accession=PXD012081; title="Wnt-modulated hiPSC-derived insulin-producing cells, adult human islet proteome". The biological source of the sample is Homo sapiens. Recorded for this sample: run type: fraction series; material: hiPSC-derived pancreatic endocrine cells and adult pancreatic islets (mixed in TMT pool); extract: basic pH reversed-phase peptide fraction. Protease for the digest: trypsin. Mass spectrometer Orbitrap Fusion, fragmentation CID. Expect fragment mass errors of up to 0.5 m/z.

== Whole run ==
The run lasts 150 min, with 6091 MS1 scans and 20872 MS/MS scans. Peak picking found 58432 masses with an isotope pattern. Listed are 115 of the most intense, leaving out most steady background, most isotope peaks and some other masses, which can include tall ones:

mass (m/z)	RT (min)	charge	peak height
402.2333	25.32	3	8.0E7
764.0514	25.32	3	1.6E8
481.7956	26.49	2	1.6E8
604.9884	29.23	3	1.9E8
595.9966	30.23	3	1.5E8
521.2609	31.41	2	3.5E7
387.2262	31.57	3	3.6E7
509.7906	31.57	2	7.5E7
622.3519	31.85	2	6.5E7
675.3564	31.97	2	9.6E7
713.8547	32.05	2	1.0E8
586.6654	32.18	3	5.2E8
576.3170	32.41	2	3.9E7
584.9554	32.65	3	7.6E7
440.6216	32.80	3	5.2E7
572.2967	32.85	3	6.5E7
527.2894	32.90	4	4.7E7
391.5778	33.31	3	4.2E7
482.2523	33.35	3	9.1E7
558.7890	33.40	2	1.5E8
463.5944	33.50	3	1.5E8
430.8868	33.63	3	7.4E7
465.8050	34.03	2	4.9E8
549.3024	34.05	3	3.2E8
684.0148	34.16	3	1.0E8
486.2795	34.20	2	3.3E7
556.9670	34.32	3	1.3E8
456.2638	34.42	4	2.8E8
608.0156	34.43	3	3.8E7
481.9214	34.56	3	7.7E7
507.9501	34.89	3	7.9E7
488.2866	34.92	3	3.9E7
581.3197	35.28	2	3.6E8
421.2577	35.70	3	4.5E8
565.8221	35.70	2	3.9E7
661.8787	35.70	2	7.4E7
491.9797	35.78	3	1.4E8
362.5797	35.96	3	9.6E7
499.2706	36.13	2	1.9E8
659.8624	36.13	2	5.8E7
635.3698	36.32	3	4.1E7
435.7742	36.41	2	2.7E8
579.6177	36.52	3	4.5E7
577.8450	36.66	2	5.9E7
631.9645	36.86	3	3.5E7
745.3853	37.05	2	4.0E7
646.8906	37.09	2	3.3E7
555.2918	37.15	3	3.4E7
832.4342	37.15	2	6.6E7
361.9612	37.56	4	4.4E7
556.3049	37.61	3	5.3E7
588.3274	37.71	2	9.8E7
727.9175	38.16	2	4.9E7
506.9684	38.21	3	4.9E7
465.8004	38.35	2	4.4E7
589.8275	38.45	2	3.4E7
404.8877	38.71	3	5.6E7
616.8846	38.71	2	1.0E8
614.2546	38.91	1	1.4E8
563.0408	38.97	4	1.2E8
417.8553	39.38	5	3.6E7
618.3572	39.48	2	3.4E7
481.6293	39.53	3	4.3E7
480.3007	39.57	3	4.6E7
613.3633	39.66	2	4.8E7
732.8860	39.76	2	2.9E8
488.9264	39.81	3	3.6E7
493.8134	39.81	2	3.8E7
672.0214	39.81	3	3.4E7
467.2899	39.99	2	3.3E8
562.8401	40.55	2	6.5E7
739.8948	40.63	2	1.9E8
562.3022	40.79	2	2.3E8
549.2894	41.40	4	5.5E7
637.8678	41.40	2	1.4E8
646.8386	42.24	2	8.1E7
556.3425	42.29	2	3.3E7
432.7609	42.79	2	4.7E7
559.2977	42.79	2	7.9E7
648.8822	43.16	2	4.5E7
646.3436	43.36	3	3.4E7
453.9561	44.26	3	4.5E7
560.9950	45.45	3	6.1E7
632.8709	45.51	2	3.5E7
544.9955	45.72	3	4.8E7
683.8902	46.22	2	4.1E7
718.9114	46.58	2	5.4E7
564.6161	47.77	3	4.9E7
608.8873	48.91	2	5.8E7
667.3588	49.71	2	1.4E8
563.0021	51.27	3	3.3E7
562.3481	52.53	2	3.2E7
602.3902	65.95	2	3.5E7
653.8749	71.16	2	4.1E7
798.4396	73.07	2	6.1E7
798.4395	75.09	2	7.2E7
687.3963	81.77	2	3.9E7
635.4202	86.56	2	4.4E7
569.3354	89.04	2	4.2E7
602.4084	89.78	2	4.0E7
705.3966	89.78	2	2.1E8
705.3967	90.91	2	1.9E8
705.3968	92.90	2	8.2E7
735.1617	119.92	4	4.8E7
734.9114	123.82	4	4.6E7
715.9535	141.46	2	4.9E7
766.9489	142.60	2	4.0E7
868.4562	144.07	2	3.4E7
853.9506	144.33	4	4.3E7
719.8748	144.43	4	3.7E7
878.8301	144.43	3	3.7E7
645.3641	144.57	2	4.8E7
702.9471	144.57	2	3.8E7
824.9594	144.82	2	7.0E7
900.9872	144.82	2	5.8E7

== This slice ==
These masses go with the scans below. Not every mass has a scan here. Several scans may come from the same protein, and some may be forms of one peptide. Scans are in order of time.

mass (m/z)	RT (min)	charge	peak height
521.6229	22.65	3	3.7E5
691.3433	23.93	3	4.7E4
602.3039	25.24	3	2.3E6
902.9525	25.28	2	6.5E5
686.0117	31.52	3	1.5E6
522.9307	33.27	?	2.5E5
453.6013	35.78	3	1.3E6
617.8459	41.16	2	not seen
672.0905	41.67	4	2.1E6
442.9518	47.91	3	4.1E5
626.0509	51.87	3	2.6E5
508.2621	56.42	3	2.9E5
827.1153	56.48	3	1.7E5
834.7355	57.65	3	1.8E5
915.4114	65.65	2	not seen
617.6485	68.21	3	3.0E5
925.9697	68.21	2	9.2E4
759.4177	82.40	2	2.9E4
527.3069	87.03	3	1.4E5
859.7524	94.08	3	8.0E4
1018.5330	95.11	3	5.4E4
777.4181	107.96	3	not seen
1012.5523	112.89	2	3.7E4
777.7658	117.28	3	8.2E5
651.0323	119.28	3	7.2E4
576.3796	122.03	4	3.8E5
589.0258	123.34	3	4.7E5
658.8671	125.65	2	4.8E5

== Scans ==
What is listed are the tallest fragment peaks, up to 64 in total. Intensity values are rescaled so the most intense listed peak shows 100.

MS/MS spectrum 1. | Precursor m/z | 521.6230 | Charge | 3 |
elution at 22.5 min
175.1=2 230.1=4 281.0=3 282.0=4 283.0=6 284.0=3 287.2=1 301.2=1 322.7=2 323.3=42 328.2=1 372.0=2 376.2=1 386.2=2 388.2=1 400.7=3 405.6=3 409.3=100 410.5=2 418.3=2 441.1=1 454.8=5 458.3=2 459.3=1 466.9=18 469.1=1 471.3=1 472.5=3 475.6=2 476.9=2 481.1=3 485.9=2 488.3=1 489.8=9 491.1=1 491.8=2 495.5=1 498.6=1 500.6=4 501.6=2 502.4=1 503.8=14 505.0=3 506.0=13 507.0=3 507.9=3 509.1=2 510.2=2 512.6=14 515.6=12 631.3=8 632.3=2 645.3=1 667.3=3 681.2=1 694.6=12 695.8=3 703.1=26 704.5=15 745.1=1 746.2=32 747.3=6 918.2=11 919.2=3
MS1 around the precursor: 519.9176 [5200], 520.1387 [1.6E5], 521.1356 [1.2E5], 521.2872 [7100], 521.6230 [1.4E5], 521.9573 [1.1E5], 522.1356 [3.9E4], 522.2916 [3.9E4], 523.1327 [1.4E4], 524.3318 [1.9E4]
Annotation:
323.3  y3 2+
409.3  y5 2+
466.9  y6 2+
515.6  precursor-H2O 3+
631.3  b4
632.3  b4 isotope
694.6  b9 2+
746.2  b5
747.3  b5 isotope
918.2  b7
919.2  b7 isotope
Top candidate: (tmt)-ASNEDGDIK(tmt)R
ID confidence: 99%
Close rivals: none close
From: SUMO-activating enzyme subunit 2 (UBA2, Q9UBT2)

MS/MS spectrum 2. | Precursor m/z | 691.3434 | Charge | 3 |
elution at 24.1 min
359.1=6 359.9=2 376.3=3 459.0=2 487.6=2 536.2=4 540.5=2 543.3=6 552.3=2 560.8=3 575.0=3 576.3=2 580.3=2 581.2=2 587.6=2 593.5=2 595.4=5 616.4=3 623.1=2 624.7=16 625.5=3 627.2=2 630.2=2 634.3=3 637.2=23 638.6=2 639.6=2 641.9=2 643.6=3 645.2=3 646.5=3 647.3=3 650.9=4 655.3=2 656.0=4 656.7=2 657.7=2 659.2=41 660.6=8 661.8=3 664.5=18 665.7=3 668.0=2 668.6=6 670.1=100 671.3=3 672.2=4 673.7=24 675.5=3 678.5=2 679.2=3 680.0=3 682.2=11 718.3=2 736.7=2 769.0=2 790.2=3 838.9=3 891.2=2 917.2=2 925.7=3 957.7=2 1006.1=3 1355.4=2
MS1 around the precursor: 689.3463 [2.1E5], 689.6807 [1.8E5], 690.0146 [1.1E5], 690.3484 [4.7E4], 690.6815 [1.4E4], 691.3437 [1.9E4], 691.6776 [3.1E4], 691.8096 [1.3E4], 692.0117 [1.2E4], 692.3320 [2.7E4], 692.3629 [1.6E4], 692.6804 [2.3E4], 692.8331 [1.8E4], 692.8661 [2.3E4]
Annotation:
376.3  y1
536.2  y2
595.4  b9 2+
637.2  y3
670.1  y10-NH3 2+
678.5  y10 2+
Top candidate: (tmt)-SREDAQGSEM(ox)VTC(cam)K(tmt)
ID confidence: 99%
Close rivals: none close
From: Gigaxonin (GAN, Q9H2C0)

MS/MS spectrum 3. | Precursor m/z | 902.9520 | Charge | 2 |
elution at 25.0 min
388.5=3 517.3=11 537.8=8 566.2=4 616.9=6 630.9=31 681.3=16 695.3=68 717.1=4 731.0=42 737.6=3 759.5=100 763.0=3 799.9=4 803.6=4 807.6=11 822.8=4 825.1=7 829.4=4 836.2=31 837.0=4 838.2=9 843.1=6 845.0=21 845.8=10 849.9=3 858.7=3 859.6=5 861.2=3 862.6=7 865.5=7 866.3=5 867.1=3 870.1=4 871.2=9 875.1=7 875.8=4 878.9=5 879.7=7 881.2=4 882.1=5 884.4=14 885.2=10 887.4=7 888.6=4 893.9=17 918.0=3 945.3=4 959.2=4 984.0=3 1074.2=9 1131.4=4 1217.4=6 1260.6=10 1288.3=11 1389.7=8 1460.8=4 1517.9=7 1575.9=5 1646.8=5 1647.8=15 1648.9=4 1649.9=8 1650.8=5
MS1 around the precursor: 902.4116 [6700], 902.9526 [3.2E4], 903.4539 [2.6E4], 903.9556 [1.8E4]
Annotation:
517.3  b3
630.9  b8 2+
695.3  b9 2+
731.0  y8 or b10 2+
759.5  b11 2+
836.2  b13 2+
893.9  precursor-H2O 2+
1217.4  y10
1260.6  b8
1389.7  b9
1460.8  b10
1517.9  b11
Top candidate: (tmt)-ASEAK(tmt)EGEEAGPGD
ID confidence: 99%
Close rivals: none close
From: Hsp90 co-chaperone Cdc37 (CDC37, Q16543)

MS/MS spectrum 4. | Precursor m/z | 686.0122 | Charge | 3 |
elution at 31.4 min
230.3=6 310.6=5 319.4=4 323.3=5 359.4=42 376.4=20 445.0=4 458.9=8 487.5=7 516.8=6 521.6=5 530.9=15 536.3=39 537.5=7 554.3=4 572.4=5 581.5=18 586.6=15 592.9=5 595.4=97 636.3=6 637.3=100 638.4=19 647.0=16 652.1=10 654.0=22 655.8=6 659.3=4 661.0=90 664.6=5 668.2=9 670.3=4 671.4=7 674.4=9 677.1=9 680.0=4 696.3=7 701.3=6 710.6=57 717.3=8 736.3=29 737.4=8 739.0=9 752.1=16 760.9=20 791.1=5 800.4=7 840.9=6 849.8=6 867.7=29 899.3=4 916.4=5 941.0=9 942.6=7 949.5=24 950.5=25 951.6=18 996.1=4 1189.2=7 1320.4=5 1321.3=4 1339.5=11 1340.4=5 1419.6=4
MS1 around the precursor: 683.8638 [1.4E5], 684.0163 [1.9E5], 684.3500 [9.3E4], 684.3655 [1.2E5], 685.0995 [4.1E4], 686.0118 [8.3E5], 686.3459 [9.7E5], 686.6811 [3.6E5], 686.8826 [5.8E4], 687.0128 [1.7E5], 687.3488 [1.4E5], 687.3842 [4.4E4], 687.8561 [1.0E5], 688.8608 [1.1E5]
Against scan 2, this peptide measures about 15.99 Da lighter. The peaks in common include that scan's b9 2+, y1, y2 and y3. Moved by the same mass, divided by the ion's charge: that scan's y10 2+ to 670.3.
Annotation:
319.4  y3 2+
359.4  b4 2+
376.4  y1
458.9  b6 2+
487.5  b7 2+
530.9  b8 2+
536.3  y2
537.5  y2 isotope
595.4  b9 2+
637.3  y3
638.4  y3 isotope
652.1  b10-H2O 2+
661.0  b10 2+
670.3  y10 2+
701.3  b11-H2O 2+
710.6  b11 2+
717.3  b4
736.3  y4
737.4  y4 isotope
752.1  b12-H2O 2+
760.9  b12 2+
840.9  b13 2+
867.7  y5
916.4  b6
1339.5  y10
1340.4  y10 isotope
1419.6  b11
Top candidate: (tmt)-SREDAQGSEMVTC(cam)K(tmt)
ID confidence: 99%
Close rivals: none close
From: Gigaxonin (GAN, Q9H2C0)

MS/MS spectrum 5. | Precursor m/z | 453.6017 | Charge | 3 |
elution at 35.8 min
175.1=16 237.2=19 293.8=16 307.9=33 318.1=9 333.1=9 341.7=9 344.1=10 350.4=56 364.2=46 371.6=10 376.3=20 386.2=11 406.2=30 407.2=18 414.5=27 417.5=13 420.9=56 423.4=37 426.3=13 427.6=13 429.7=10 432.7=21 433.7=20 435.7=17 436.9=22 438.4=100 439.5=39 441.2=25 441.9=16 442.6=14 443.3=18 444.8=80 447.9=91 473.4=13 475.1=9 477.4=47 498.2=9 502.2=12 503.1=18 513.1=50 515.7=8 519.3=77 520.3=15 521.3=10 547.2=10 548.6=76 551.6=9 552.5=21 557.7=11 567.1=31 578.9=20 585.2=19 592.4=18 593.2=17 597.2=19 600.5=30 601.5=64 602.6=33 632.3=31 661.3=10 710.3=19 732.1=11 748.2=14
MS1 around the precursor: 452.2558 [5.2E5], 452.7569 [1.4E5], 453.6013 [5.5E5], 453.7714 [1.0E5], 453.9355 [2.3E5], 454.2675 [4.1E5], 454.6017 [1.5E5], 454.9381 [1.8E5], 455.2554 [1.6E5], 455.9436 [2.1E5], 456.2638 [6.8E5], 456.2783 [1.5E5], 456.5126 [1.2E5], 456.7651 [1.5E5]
Annotation:
175.1  y1
307.9  b4 2+
364.2  b5 2+
386.2  b1
406.2  y3
420.9  b6 2+
426.3  b2-NH3
443.3  b2
447.9  precursor-H2O 3+
477.4  b7 2+
513.1  b8 2+
519.3  y4
520.3  y4 isotope
632.3  y5
Top candidate: (tmt)-RGGNIILAC(cam)R
ID confidence: 99%
Close rivals: none close
From: Retinol dehydrogenase 13 (RDH13, Q8NBN7)

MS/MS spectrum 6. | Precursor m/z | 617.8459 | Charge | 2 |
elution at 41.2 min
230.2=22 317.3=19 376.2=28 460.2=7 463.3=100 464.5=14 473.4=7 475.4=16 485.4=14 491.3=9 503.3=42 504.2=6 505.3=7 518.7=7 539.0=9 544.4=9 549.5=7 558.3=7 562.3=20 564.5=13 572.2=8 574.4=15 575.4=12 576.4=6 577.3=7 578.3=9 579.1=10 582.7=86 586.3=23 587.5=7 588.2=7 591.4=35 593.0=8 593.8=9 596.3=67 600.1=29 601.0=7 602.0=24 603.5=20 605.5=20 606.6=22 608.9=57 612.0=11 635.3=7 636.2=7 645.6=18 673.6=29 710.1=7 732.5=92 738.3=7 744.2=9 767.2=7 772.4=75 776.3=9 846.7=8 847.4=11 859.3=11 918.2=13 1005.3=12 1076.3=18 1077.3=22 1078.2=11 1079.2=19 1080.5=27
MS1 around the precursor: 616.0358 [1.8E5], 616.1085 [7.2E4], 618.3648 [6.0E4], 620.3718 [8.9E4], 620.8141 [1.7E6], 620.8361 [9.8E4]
Annotation:
317.3  b1
376.2  y1
463.3  y2
464.5  y2 isotope
475.4  a2
503.3  b2
504.2  b2 isotope
578.3  y3
608.9  precursor-H2O 2+
635.3  y4
732.5  y5
772.4  b5
Top candidate: (tmt)-SWPGDSK(tmt)
ID confidence: 98%
Close rivals: none close
From: NACHT, LRR and PYD domains-containing protein 2 (NLRP2, Q9NX02)

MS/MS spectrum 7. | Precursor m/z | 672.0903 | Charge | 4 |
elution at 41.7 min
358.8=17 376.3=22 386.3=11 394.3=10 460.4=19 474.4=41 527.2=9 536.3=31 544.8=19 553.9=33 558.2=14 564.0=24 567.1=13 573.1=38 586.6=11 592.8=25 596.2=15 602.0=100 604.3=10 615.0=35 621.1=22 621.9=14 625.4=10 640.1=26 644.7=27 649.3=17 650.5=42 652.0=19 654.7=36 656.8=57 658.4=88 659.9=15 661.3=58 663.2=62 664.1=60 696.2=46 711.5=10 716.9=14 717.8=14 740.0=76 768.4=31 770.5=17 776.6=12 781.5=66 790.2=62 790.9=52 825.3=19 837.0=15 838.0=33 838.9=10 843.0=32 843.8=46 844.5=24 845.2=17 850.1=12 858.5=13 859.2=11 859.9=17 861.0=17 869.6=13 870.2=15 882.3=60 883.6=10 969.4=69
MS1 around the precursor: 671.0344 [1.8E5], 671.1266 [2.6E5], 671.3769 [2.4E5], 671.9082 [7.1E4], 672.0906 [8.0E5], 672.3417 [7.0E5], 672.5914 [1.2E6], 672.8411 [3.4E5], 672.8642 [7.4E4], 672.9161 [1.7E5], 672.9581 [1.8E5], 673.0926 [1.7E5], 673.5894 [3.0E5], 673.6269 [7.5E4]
Annotation: nothing assigned
Top candidate: unidentified

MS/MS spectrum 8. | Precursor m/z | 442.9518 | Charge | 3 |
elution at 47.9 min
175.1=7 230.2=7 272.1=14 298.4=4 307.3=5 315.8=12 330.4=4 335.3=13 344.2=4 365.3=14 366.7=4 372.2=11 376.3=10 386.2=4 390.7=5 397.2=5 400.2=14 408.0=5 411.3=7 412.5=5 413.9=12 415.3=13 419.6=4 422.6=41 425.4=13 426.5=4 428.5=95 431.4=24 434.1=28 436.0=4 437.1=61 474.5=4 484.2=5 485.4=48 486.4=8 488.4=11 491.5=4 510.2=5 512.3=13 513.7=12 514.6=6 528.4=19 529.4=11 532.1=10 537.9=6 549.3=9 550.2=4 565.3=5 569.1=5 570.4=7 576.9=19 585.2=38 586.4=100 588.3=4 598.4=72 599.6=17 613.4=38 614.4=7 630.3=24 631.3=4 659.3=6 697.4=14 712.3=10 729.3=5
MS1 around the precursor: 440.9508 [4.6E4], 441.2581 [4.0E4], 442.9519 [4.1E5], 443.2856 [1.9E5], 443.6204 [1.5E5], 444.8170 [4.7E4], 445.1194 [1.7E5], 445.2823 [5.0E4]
Annotation:
175.1  y1
272.1  y2
315.8  y5 2+
344.2  a2
365.3  y6 2+
372.2  b2
437.1  precursor-H2O 3+
485.4  b3
486.4  b3 isotope
512.3  y4-NH3
513.7  y9 2+
528.4  b8 2+
576.9  b9 2+
598.4  b4
630.3  y5
631.3  y5 isotope
697.4  b5
Top candidate: (tmt)-AALLVTTRPR
ID confidence: 99%
Close rivals: none close
From: NACHT, LRR and PYD domains-containing protein 2 (NLRP2, Q9NX02) (or a close relative)

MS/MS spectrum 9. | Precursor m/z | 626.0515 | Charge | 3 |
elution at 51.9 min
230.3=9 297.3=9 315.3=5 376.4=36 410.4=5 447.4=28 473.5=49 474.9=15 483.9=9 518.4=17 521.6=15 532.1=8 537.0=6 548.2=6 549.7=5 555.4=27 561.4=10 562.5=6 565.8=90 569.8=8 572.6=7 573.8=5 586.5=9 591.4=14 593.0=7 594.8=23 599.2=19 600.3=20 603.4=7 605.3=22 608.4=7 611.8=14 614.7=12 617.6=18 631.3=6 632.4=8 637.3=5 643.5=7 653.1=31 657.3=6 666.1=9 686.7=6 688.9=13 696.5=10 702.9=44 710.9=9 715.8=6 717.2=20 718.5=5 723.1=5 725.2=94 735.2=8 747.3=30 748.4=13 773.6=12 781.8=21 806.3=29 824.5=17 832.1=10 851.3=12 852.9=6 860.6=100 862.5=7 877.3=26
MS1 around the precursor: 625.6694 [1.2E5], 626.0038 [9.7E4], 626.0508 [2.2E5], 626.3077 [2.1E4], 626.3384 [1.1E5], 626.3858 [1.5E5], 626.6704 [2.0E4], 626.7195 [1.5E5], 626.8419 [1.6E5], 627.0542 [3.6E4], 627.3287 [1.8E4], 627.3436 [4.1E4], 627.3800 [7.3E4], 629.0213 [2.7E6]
Annotation:
376.4  y1
473.5  y2
565.8  y6 2+
572.6  y3
617.6  b7 2+
632.4  b4
643.5  y4
653.1  b8 2+
702.9  b9 2+
723.1  y9 2+
747.3  b5
748.4  b5 isotope
773.6  y10 2+
Top candidate: (tmt)-TTISDK(tmt)EAVPK(tmt)
ID confidence: 99%
Close rivals: none close
From: Microtubule-associated protein 2 (MAP2, P11137)

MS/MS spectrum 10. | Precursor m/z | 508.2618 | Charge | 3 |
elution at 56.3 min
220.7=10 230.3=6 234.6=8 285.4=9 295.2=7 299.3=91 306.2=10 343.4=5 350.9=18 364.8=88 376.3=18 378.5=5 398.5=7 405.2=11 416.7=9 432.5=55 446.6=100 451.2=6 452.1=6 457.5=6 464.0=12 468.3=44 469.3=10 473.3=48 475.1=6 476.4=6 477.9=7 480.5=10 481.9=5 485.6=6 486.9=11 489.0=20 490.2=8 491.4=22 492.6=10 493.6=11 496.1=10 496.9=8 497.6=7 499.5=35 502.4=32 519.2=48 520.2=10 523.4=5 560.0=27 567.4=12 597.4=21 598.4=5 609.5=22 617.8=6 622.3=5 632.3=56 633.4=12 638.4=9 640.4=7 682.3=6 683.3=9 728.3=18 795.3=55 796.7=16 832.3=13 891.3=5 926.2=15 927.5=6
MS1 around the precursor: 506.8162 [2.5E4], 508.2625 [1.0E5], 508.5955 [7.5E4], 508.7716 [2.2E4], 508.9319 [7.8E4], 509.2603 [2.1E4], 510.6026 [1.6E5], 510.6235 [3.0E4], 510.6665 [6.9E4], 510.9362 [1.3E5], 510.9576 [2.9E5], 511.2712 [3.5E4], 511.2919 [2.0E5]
Annotation:
234.6  b2 2+
299.3  b3 2+
306.2  y2
364.8  b4 2+
405.2  y3
446.6  b5 2+
464.0  y7 2+
468.3  b2
469.3  b2 isotope
502.4  precursor-H2O 3+
519.2  y4
520.2  y4 isotope
560.0  b7 2+
597.4  b3
598.4  b3 isotope
609.5  b8 2+
632.3  y5
633.4  y5 isotope
728.3  b4
795.3  y6
891.3  b5
Top candidate: (tmt)-THEMYLNVMR
ID confidence: 99%
Close rivals: none close
From: Phosphatidylinositol 3-kinase catalytic subunit type 3 (PIK3C3, Q8NEB9)

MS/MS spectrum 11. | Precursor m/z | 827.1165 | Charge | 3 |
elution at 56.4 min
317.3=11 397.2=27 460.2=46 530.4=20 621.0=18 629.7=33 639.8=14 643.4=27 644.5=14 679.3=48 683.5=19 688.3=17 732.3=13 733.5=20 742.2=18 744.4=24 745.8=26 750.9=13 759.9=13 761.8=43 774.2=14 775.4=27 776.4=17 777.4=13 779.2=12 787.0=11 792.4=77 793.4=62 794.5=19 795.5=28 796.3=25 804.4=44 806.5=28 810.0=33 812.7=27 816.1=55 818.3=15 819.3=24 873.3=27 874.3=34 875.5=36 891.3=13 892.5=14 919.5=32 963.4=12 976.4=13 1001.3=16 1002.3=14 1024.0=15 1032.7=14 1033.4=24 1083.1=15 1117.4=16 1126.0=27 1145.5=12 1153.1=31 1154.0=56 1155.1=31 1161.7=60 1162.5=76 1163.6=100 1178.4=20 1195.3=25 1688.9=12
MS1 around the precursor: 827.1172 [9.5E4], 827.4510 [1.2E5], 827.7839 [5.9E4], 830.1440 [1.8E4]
Annotation:
317.3  b1
530.4  b3
639.8  y9 2+
643.4  b4
644.5  b4 isotope
744.4  b5
775.4  y4-NH3
776.4  y4-NH3 isotope
792.4  y4
873.3  b6
891.3  y5
1001.3  b7
1032.7  y16 2+
1153.1  b17 2+
1163.6  y8
Top candidate: (tmt)-SVNLTEQNSNNSAVPYK(tmt)R
ID confidence: 99%
Close rivals: none close
From: Supervillin (SVIL, O95425)

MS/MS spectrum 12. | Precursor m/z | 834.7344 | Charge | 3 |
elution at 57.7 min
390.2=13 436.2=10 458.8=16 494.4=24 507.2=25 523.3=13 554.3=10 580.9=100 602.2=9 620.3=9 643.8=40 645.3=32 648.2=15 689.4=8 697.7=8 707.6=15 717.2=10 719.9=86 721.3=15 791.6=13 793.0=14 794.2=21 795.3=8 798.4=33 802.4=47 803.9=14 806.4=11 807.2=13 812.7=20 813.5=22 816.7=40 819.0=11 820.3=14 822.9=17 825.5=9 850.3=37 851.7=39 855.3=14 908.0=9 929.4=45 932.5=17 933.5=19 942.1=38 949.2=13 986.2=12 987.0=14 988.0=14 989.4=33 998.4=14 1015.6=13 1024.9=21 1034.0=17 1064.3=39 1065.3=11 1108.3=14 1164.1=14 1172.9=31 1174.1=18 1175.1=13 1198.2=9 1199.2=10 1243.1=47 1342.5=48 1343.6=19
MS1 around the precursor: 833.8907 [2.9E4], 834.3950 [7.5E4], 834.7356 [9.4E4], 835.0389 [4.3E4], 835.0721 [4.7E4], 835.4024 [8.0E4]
Annotation:
458.8  b7 2+
507.2  y5
523.3  b8 2+
580.9  b9 2+
620.3  y6
645.3  b5
697.7  b11 2+
794.2  y8 or y15 2+
798.4  b13 2+
851.7  y16 2+
855.3  b14 2+
929.4  y17 2+
942.1  b16 2+
987.0  y18 2+
998.4  b17 2+
1015.6  y19 2+
1108.3  y21 2+ or y11
1342.5  y13
1343.6  y13 isotope
Top candidate: (tmt)-GVSGDRDEN(deam)SFSLNSSISSSAR
ID confidence: 98%
Close rivals: none close
From: Microtubule-associated protein 2 (MAP2, P11137)

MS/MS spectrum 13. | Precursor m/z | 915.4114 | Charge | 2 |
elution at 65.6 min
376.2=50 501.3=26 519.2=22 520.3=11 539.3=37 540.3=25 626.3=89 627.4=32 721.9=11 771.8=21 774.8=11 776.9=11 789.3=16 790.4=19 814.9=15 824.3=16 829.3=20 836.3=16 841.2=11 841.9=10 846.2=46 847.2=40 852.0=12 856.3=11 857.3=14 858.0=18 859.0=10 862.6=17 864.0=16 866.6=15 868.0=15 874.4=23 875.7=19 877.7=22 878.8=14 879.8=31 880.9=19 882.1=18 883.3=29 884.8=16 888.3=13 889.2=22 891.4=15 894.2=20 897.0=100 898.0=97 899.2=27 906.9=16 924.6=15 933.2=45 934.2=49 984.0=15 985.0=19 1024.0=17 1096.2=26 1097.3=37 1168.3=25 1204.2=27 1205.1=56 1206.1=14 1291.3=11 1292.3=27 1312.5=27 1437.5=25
Annotation:
376.2  y1
519.2  b4
539.3  y2
626.3  y3
627.4  y3 isotope
789.3  y4
829.3  y5-NH3 or y12 2+
846.2  y5
897.0  b7
933.2  y6
984.0  b8
1096.2  y7
1204.2  b10
1291.3  b11
Top candidate: (ac)-MDTESQYSGYSYK(tmt)
ID confidence: 99%
Close rivals: none close
From: Vang-like protein 2 (VANGL2, Q9ULK5)

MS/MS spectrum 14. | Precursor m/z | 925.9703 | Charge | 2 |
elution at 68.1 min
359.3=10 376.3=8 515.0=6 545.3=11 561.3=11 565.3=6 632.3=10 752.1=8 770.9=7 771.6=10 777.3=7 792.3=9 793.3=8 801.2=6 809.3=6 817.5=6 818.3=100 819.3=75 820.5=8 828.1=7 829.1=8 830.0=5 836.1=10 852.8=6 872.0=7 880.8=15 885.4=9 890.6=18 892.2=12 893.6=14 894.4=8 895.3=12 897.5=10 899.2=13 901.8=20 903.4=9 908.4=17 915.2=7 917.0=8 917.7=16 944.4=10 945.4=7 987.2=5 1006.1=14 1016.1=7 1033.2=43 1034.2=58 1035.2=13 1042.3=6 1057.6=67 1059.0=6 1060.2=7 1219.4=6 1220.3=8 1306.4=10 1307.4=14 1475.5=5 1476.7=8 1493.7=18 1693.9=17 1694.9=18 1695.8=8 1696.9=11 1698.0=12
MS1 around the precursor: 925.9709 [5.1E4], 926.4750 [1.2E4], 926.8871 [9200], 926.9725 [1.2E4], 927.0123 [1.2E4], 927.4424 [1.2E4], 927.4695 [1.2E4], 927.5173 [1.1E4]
Annotation:
359.3  b1
376.3  y1
545.3  b2
561.3  y3
632.3  b3
792.3  b4
801.2  y5-NH3
818.3  y5
903.4  b5-NH3
917.0  precursor-H2O 2+
917.7  precursor-NH3 2+
1033.2  b6
1042.3  y7-NH3
1219.4  y8
1306.4  y9
Top candidate: (tmt)-EWSC(cam)QLPC(cam)GQK(tmt)
ID confidence: 99%
Close rivals: none close
From: NF-X1-type zinc finger protein NFXL1 (NFXL1, Q6ZNB6)

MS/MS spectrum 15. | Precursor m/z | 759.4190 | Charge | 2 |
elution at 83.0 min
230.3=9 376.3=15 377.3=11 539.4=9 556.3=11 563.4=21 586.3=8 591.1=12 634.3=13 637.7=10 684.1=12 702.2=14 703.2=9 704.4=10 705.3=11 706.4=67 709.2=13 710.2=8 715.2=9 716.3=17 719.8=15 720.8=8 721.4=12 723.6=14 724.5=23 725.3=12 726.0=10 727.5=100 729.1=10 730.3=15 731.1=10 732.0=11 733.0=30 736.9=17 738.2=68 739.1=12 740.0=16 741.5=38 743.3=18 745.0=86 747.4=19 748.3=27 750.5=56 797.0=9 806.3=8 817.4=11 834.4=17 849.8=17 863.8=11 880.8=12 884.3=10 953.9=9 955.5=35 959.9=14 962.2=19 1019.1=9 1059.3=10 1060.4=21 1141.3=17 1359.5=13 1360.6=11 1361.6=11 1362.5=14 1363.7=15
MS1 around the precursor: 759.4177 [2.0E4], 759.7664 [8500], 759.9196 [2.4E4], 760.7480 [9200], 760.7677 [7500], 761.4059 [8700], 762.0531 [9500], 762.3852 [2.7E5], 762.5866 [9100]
Annotation:
556.3  y6
563.4  b3
634.3  b4
684.1  y7
721.4  b5
750.5  precursor-H2O 2+
834.4  b6
884.3  y9
955.5  y10
Top candidate: (tmt)-FGEASLQGPGLGR
ID confidence: 99%
Close rivals: none close
From: Zinc finger and SCAN domain-containing protein 25 (ZSCAN25, Q6NSZ9)

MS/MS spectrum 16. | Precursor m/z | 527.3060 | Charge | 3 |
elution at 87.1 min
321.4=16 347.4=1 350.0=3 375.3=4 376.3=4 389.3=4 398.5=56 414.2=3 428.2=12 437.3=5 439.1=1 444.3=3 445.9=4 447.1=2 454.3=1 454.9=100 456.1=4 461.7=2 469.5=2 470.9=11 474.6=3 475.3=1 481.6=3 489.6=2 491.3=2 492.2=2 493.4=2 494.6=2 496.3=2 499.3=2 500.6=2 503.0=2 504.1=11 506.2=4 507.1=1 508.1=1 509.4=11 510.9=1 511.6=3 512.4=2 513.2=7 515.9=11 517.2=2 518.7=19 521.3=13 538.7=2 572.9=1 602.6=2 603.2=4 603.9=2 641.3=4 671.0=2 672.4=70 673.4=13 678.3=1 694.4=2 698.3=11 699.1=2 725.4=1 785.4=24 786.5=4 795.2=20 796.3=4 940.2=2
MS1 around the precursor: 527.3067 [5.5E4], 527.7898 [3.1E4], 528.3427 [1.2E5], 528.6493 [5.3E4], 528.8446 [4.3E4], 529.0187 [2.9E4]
Annotation:
321.4  y5 2+
375.3  y3
398.5  y7 2+
444.3  b2
454.9  y8 2+
504.1  y4
521.3  precursor-H2O 3+
538.7  b8 2+
603.2  b9 2+
641.3  y5
672.4  b4
673.4  b4 isotope
698.3  y6
699.1  y6 isotope
785.4  b5
786.5  b5 isotope
Top candidate: (tmt)-TLIDLPGHESLR
ID confidence: 99%
Close rivals: none close
From: Signal recognition particle receptor subunit beta (SRPRB, Q9Y5M8)

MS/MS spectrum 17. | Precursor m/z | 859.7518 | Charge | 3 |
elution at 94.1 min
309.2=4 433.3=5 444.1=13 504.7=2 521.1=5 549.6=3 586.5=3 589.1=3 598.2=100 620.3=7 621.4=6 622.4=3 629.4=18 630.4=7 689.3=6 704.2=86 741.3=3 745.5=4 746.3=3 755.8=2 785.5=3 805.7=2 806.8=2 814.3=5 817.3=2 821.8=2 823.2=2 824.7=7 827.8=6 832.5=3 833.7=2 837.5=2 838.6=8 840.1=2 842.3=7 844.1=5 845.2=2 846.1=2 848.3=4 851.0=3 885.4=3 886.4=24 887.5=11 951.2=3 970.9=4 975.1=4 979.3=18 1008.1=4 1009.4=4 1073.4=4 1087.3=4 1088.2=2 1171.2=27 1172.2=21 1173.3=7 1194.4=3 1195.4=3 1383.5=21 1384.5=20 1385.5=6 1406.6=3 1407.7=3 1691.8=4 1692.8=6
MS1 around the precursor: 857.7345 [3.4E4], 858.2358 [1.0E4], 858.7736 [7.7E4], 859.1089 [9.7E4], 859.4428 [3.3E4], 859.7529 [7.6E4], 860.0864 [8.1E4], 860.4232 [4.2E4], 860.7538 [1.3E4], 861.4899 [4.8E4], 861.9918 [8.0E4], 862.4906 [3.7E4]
Annotation:
433.3  y2
444.1  y6 2+
598.2  y9 2+
629.4  y4
630.4  y4 isotope
704.2  y11 2+
785.5  y12 2+
823.2  b5
886.4  y6
887.5  y6 isotope
951.2  b6
1171.2  b8
1172.2  b8 isotope
1194.4  y9
1195.4  y9 isotope
1383.5  b10
1384.5  b10 isotope
1406.6  y11
1407.7  y11 isotope
1691.8  b13
Top candidate: (tmt)-DFSEDQGYPDPPNPC(cam)PVGK(tmt)
ID confidence: 99%
Close rivals: none close
From: Neuroendocrine protein 7B2 (SCG5, P05408)

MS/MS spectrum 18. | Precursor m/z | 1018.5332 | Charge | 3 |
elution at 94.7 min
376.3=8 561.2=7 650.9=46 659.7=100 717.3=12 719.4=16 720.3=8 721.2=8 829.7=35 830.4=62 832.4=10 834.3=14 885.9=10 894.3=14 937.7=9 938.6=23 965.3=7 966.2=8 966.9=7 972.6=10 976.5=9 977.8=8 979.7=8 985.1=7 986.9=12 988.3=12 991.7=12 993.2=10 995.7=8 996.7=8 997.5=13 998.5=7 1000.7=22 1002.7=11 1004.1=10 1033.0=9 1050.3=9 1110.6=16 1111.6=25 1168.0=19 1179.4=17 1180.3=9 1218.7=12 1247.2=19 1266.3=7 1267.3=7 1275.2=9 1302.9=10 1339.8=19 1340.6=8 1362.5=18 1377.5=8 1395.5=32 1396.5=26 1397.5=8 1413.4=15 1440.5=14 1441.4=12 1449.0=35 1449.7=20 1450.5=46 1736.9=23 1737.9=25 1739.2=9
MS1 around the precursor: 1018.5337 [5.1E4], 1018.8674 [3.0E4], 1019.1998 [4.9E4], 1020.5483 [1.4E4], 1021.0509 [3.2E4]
Annotation:
561.2  b3
659.7  y7 2+
719.4  y4
720.3  y4 isotope
830.4  y10 2+
832.4  y5
834.3  b5
894.3  y11 2+
1002.7  y13 2+
1110.6  y15 2+
1111.6  b15 2+
1168.0  b16 2+
1179.4  b8
1180.3  b8 isotope
1218.7  b17 2+
1247.2  y17 2+
1266.3  b18-H2O 2+
1275.2  b18 2+
1339.8  b19 2+
1362.5  y19 2+
1377.5  b10-H2O
1395.5  b10
1396.5  b10 isotope
Top candidate: (tmt)-TTEC(cam)ISEESEPEDQK(tmt)LTLEK(tmt)
ID confidence: 99%
Close rivals: none close
From: GrpE protein homolog 2, mitochondrial (GRPEL2, Q8TAA5)

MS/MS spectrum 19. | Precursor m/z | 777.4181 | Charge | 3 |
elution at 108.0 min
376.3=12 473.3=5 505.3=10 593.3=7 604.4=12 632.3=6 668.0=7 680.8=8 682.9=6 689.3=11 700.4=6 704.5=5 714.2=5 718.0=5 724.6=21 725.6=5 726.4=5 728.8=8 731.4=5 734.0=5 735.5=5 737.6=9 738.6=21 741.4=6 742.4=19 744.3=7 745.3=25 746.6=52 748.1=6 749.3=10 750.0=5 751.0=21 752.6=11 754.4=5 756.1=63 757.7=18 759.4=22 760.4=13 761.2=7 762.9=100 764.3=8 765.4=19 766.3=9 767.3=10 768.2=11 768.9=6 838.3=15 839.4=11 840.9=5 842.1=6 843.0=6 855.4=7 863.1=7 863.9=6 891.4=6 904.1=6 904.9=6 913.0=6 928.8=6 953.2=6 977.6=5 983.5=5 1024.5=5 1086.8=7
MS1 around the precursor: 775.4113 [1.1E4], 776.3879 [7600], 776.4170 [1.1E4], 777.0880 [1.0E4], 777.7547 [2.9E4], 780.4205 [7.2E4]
Annotation: nothing assigned
Top candidate: unassigned

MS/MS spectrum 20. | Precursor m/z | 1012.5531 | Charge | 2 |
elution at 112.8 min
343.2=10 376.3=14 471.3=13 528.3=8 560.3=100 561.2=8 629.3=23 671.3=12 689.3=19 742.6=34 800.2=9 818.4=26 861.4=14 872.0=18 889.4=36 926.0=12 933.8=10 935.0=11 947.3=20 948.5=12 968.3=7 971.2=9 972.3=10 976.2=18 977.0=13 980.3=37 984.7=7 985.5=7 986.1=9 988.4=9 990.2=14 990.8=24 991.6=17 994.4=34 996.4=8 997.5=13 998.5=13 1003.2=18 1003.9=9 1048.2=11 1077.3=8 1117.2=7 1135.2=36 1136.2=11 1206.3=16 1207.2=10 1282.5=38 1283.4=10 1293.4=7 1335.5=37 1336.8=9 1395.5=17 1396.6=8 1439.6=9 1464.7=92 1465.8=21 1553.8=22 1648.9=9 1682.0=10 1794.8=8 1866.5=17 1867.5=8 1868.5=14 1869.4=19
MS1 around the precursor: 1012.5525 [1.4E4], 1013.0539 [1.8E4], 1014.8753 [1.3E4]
Annotation:
343.2  b1
376.3  y1
471.3  b2
528.3  b3
560.3  y3
561.2  y3 isotope
629.3  b4
671.3  y4-H2O
689.3  y4
742.6  b5
818.4  y5
861.4  a6
889.4  b6
947.3  y6
976.2  b7
977.0  b7 isotope
1048.2  y7
1077.3  b8
1117.2  y8-H2O
1135.2  y8
1136.2  y8 isotope
1282.5  y9
1283.4  y9 isotope
1335.5  b10
1395.5  y10
1396.6  y10 isotope
1464.7  b11
1465.8  b11 isotope
1553.8  y12
1648.9  b13
1682.0  y13
Top candidate: (tmt)-LQGTLFSTEEEPSK(tmt)
ID confidence: 99%
Close rivals: none close
From: Carbonic anhydrase 14 (CA14, Q9ULX7)

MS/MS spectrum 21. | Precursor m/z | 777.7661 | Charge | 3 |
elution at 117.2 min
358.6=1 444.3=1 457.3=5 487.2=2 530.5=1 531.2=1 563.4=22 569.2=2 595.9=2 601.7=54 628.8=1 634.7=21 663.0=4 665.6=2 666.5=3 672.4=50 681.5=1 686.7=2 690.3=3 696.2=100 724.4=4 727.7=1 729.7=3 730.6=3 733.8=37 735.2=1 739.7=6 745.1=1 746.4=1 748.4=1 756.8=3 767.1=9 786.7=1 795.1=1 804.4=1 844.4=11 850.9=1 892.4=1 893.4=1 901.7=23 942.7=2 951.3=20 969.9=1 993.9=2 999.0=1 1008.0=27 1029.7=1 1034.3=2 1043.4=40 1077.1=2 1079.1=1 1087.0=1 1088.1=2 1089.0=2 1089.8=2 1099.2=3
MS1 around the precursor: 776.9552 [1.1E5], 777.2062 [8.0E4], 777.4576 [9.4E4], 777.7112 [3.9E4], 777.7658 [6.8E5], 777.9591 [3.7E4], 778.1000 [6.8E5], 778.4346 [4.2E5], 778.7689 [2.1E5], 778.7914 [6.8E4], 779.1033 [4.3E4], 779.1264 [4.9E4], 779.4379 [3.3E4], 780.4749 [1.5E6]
Annotation:
563.4  b10 3+
601.7  b11 3+
634.7  b12 3+
665.6  b7 2+
672.4  b13 3+ or y15 3+
696.2  b14 3+
733.8  b15 3+
844.4  b10 2+
901.7  b11 2+
951.3  b12 2+
1008.0  y15 2+ or b13 2+
1043.4  b14 2+
Top candidate: (tmt)-SRIEQK(tmt)EELDDVIALD
ID confidence: 99%
Close rivals: none close
From: SUMO-activating enzyme subunit 2 (UBA2, Q9UBT2)

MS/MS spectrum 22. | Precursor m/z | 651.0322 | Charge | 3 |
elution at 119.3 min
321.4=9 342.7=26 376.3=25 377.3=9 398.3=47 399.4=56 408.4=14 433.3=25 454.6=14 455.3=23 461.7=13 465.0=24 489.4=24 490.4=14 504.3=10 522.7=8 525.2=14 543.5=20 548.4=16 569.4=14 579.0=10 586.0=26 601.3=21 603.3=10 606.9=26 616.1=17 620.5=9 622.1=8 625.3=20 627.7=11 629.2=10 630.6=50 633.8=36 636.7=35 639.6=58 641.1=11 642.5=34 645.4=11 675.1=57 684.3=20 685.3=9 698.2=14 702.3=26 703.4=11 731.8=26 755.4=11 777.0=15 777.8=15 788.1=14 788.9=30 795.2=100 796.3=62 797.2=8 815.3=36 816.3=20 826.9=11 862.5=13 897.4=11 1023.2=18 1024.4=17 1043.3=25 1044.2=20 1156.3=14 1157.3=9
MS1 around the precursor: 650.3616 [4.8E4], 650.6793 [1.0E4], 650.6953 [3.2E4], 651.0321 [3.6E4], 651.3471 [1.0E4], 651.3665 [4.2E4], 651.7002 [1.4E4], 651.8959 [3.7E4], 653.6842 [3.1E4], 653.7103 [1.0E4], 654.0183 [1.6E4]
Against scan 16, the neutral mass is about 371.18 Da heavier. Recurring here: scan 16's y4, y5, y6, y7 2+ and y8 2+. Moved by the same mass, divided by the ion's charge: scan 16's b2 to 815.3 (b6 here), b9 2+ to 788.9 (b13 2+ here).
Annotation:
398.3  y7 2+
454.6  y8 2+
504.3  y4
579.0  b9 2+
601.3  b4
625.3  y11 2+
641.1  y5
698.2  y6
702.3  b5
703.4  b5 isotope
788.9  b13 2+
795.2  y7
796.3  y7 isotope
815.3  b6
816.3  b6 isotope
Top candidate: (tmt)-GNSLTLIDLPGHESLR
ID confidence: 99%
Close rivals: none close
From: Signal recognition particle receptor subunit beta (SRPRB, Q9Y5M8)

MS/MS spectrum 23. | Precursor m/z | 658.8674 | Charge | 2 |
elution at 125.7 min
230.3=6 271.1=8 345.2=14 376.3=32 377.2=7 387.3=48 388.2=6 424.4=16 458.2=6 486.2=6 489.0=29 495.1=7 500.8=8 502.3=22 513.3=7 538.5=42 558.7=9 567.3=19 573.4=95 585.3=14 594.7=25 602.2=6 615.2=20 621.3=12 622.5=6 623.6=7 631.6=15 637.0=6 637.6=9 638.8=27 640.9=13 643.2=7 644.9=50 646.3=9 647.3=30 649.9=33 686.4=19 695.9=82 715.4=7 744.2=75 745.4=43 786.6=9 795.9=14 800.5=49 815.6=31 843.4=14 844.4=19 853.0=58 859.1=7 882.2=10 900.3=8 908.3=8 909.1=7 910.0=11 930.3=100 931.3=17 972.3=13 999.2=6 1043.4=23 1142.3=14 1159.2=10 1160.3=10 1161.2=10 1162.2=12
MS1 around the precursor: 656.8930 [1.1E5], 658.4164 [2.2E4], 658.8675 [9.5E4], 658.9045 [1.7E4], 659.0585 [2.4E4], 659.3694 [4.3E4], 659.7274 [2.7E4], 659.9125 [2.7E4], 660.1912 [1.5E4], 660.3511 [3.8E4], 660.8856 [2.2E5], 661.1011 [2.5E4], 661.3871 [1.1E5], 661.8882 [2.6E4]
Annotation:
345.2  b1
387.3  y3
388.2  y3 isotope
458.2  b2
502.3  y4
573.4  b3
631.6  y5
649.9  precursor-H2O 2+
686.4  b4
744.2  y6
815.6  b5
930.3  b6
931.3  b6 isotope
972.3  y8
1043.4  b7
Top candidate: (tmt)-DLDLEDIVR
ID confidence: 99%
Close rivals: none close
From: Atrial natriuretic peptide receptor 3 (NPR3, P17342)

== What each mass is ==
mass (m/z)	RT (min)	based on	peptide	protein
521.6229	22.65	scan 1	(tmt)-ASNEDGDIK(tmt)R	UBA2
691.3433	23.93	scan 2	(tmt)-SREDAQGSEM(ox)VTC(cam)K(tmt)	GAN
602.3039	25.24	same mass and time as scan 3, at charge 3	(tmt)-ASEAK(tmt)EGEEAGPGD	CDC37
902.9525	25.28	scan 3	(tmt)-ASEAK(tmt)EGEEAGPGD	CDC37
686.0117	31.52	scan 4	(tmt)-SREDAQGSEMVTC(cam)K(tmt)	GAN
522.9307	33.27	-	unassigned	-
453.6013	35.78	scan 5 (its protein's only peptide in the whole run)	(tmt)-RGGNIILAC(cam)R	RDH13 (rests on one peptide)
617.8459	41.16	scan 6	(tmt)-SWPGDSK(tmt)	NLRP2
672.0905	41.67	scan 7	unassigned	-
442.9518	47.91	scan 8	(tmt)-AALLVTTRPR	NLRP2 (or a close relative)
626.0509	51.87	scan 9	(tmt)-TTISDK(tmt)EAVPK(tmt)	MAP2
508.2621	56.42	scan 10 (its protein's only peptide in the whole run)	(tmt)-THEMYLNVMR	PIK3C3 (rests on one peptide)
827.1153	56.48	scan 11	(tmt)-SVNLTEQNSNNSAVPYK(tmt)R	SVIL
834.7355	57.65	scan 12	(tmt)-GVSGDRDEN(deam)SFSLNSSISSSAR	MAP2
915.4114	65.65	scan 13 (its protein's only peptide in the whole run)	(ac)-MDTESQYSGYSYK(tmt)	VANGL2 (rests on one peptide)
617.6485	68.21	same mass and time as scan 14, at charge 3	(tmt)-EWSC(cam)QLPC(cam)GQK(tmt)	NFXL1
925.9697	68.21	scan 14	(tmt)-EWSC(cam)QLPC(cam)GQK(tmt)	NFXL1
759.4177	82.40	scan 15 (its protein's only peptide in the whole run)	(tmt)-FGEASLQGPGLGR	ZSCAN25 (rests on one peptide)
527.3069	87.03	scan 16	(tmt)-TLIDLPGHESLR	SRPRB
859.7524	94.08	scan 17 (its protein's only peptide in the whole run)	(tmt)-DFSEDQGYPDPPNPC(cam)PVGK(tmt)	SCG5 (rests on one peptide)
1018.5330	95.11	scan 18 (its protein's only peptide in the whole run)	(tmt)-TTEC(cam)ISEESEPEDQK(tmt)LTLEK(tmt)	GRPEL2 (rests on one peptide)
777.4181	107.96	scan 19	unassigned	-
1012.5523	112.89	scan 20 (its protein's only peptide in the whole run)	(tmt)-LQGTLFSTEEEPSK(tmt)	CA14 (rests on one peptide)
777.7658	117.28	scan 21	(tmt)-SRIEQK(tmt)EELDDVIALD	UBA2
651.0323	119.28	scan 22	(tmt)-GNSLTLIDLPGHESLR	SRPRB
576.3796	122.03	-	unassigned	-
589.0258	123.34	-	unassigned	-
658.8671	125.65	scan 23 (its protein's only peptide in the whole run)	(tmt)-DLDLEDIVR	NPR3 (rests on one peptide)

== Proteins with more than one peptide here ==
- Scans 1 and 21: 2 peptides of SUMO-activating enzyme subunit 2 (UBA2, Q9UBT2). These scans cover residues 228-237 and 625-640 of its 640 residues.
- Scans 6 and 8: 2 peptides of NACHT, LRR and PYD domains-containing protein 2 (NLRP2, Q9NX02). These scans cover residues 174-180 and 330-339 of its 1062 residues. 1 of the peptides could also come from a close relative.
- Scans 9 and 12: 2 peptides of Microtubule-associated protein 2 (MAP2, P11137). These scans cover residues 448-458 and 1553-1574 of its 1827 residues.
- Scans 16 and 22: 2 peptides of Signal recognition particle receptor subunit beta (SRPRB, Q9Y5M8). These scans cover residues 110-125 of its 271 residues.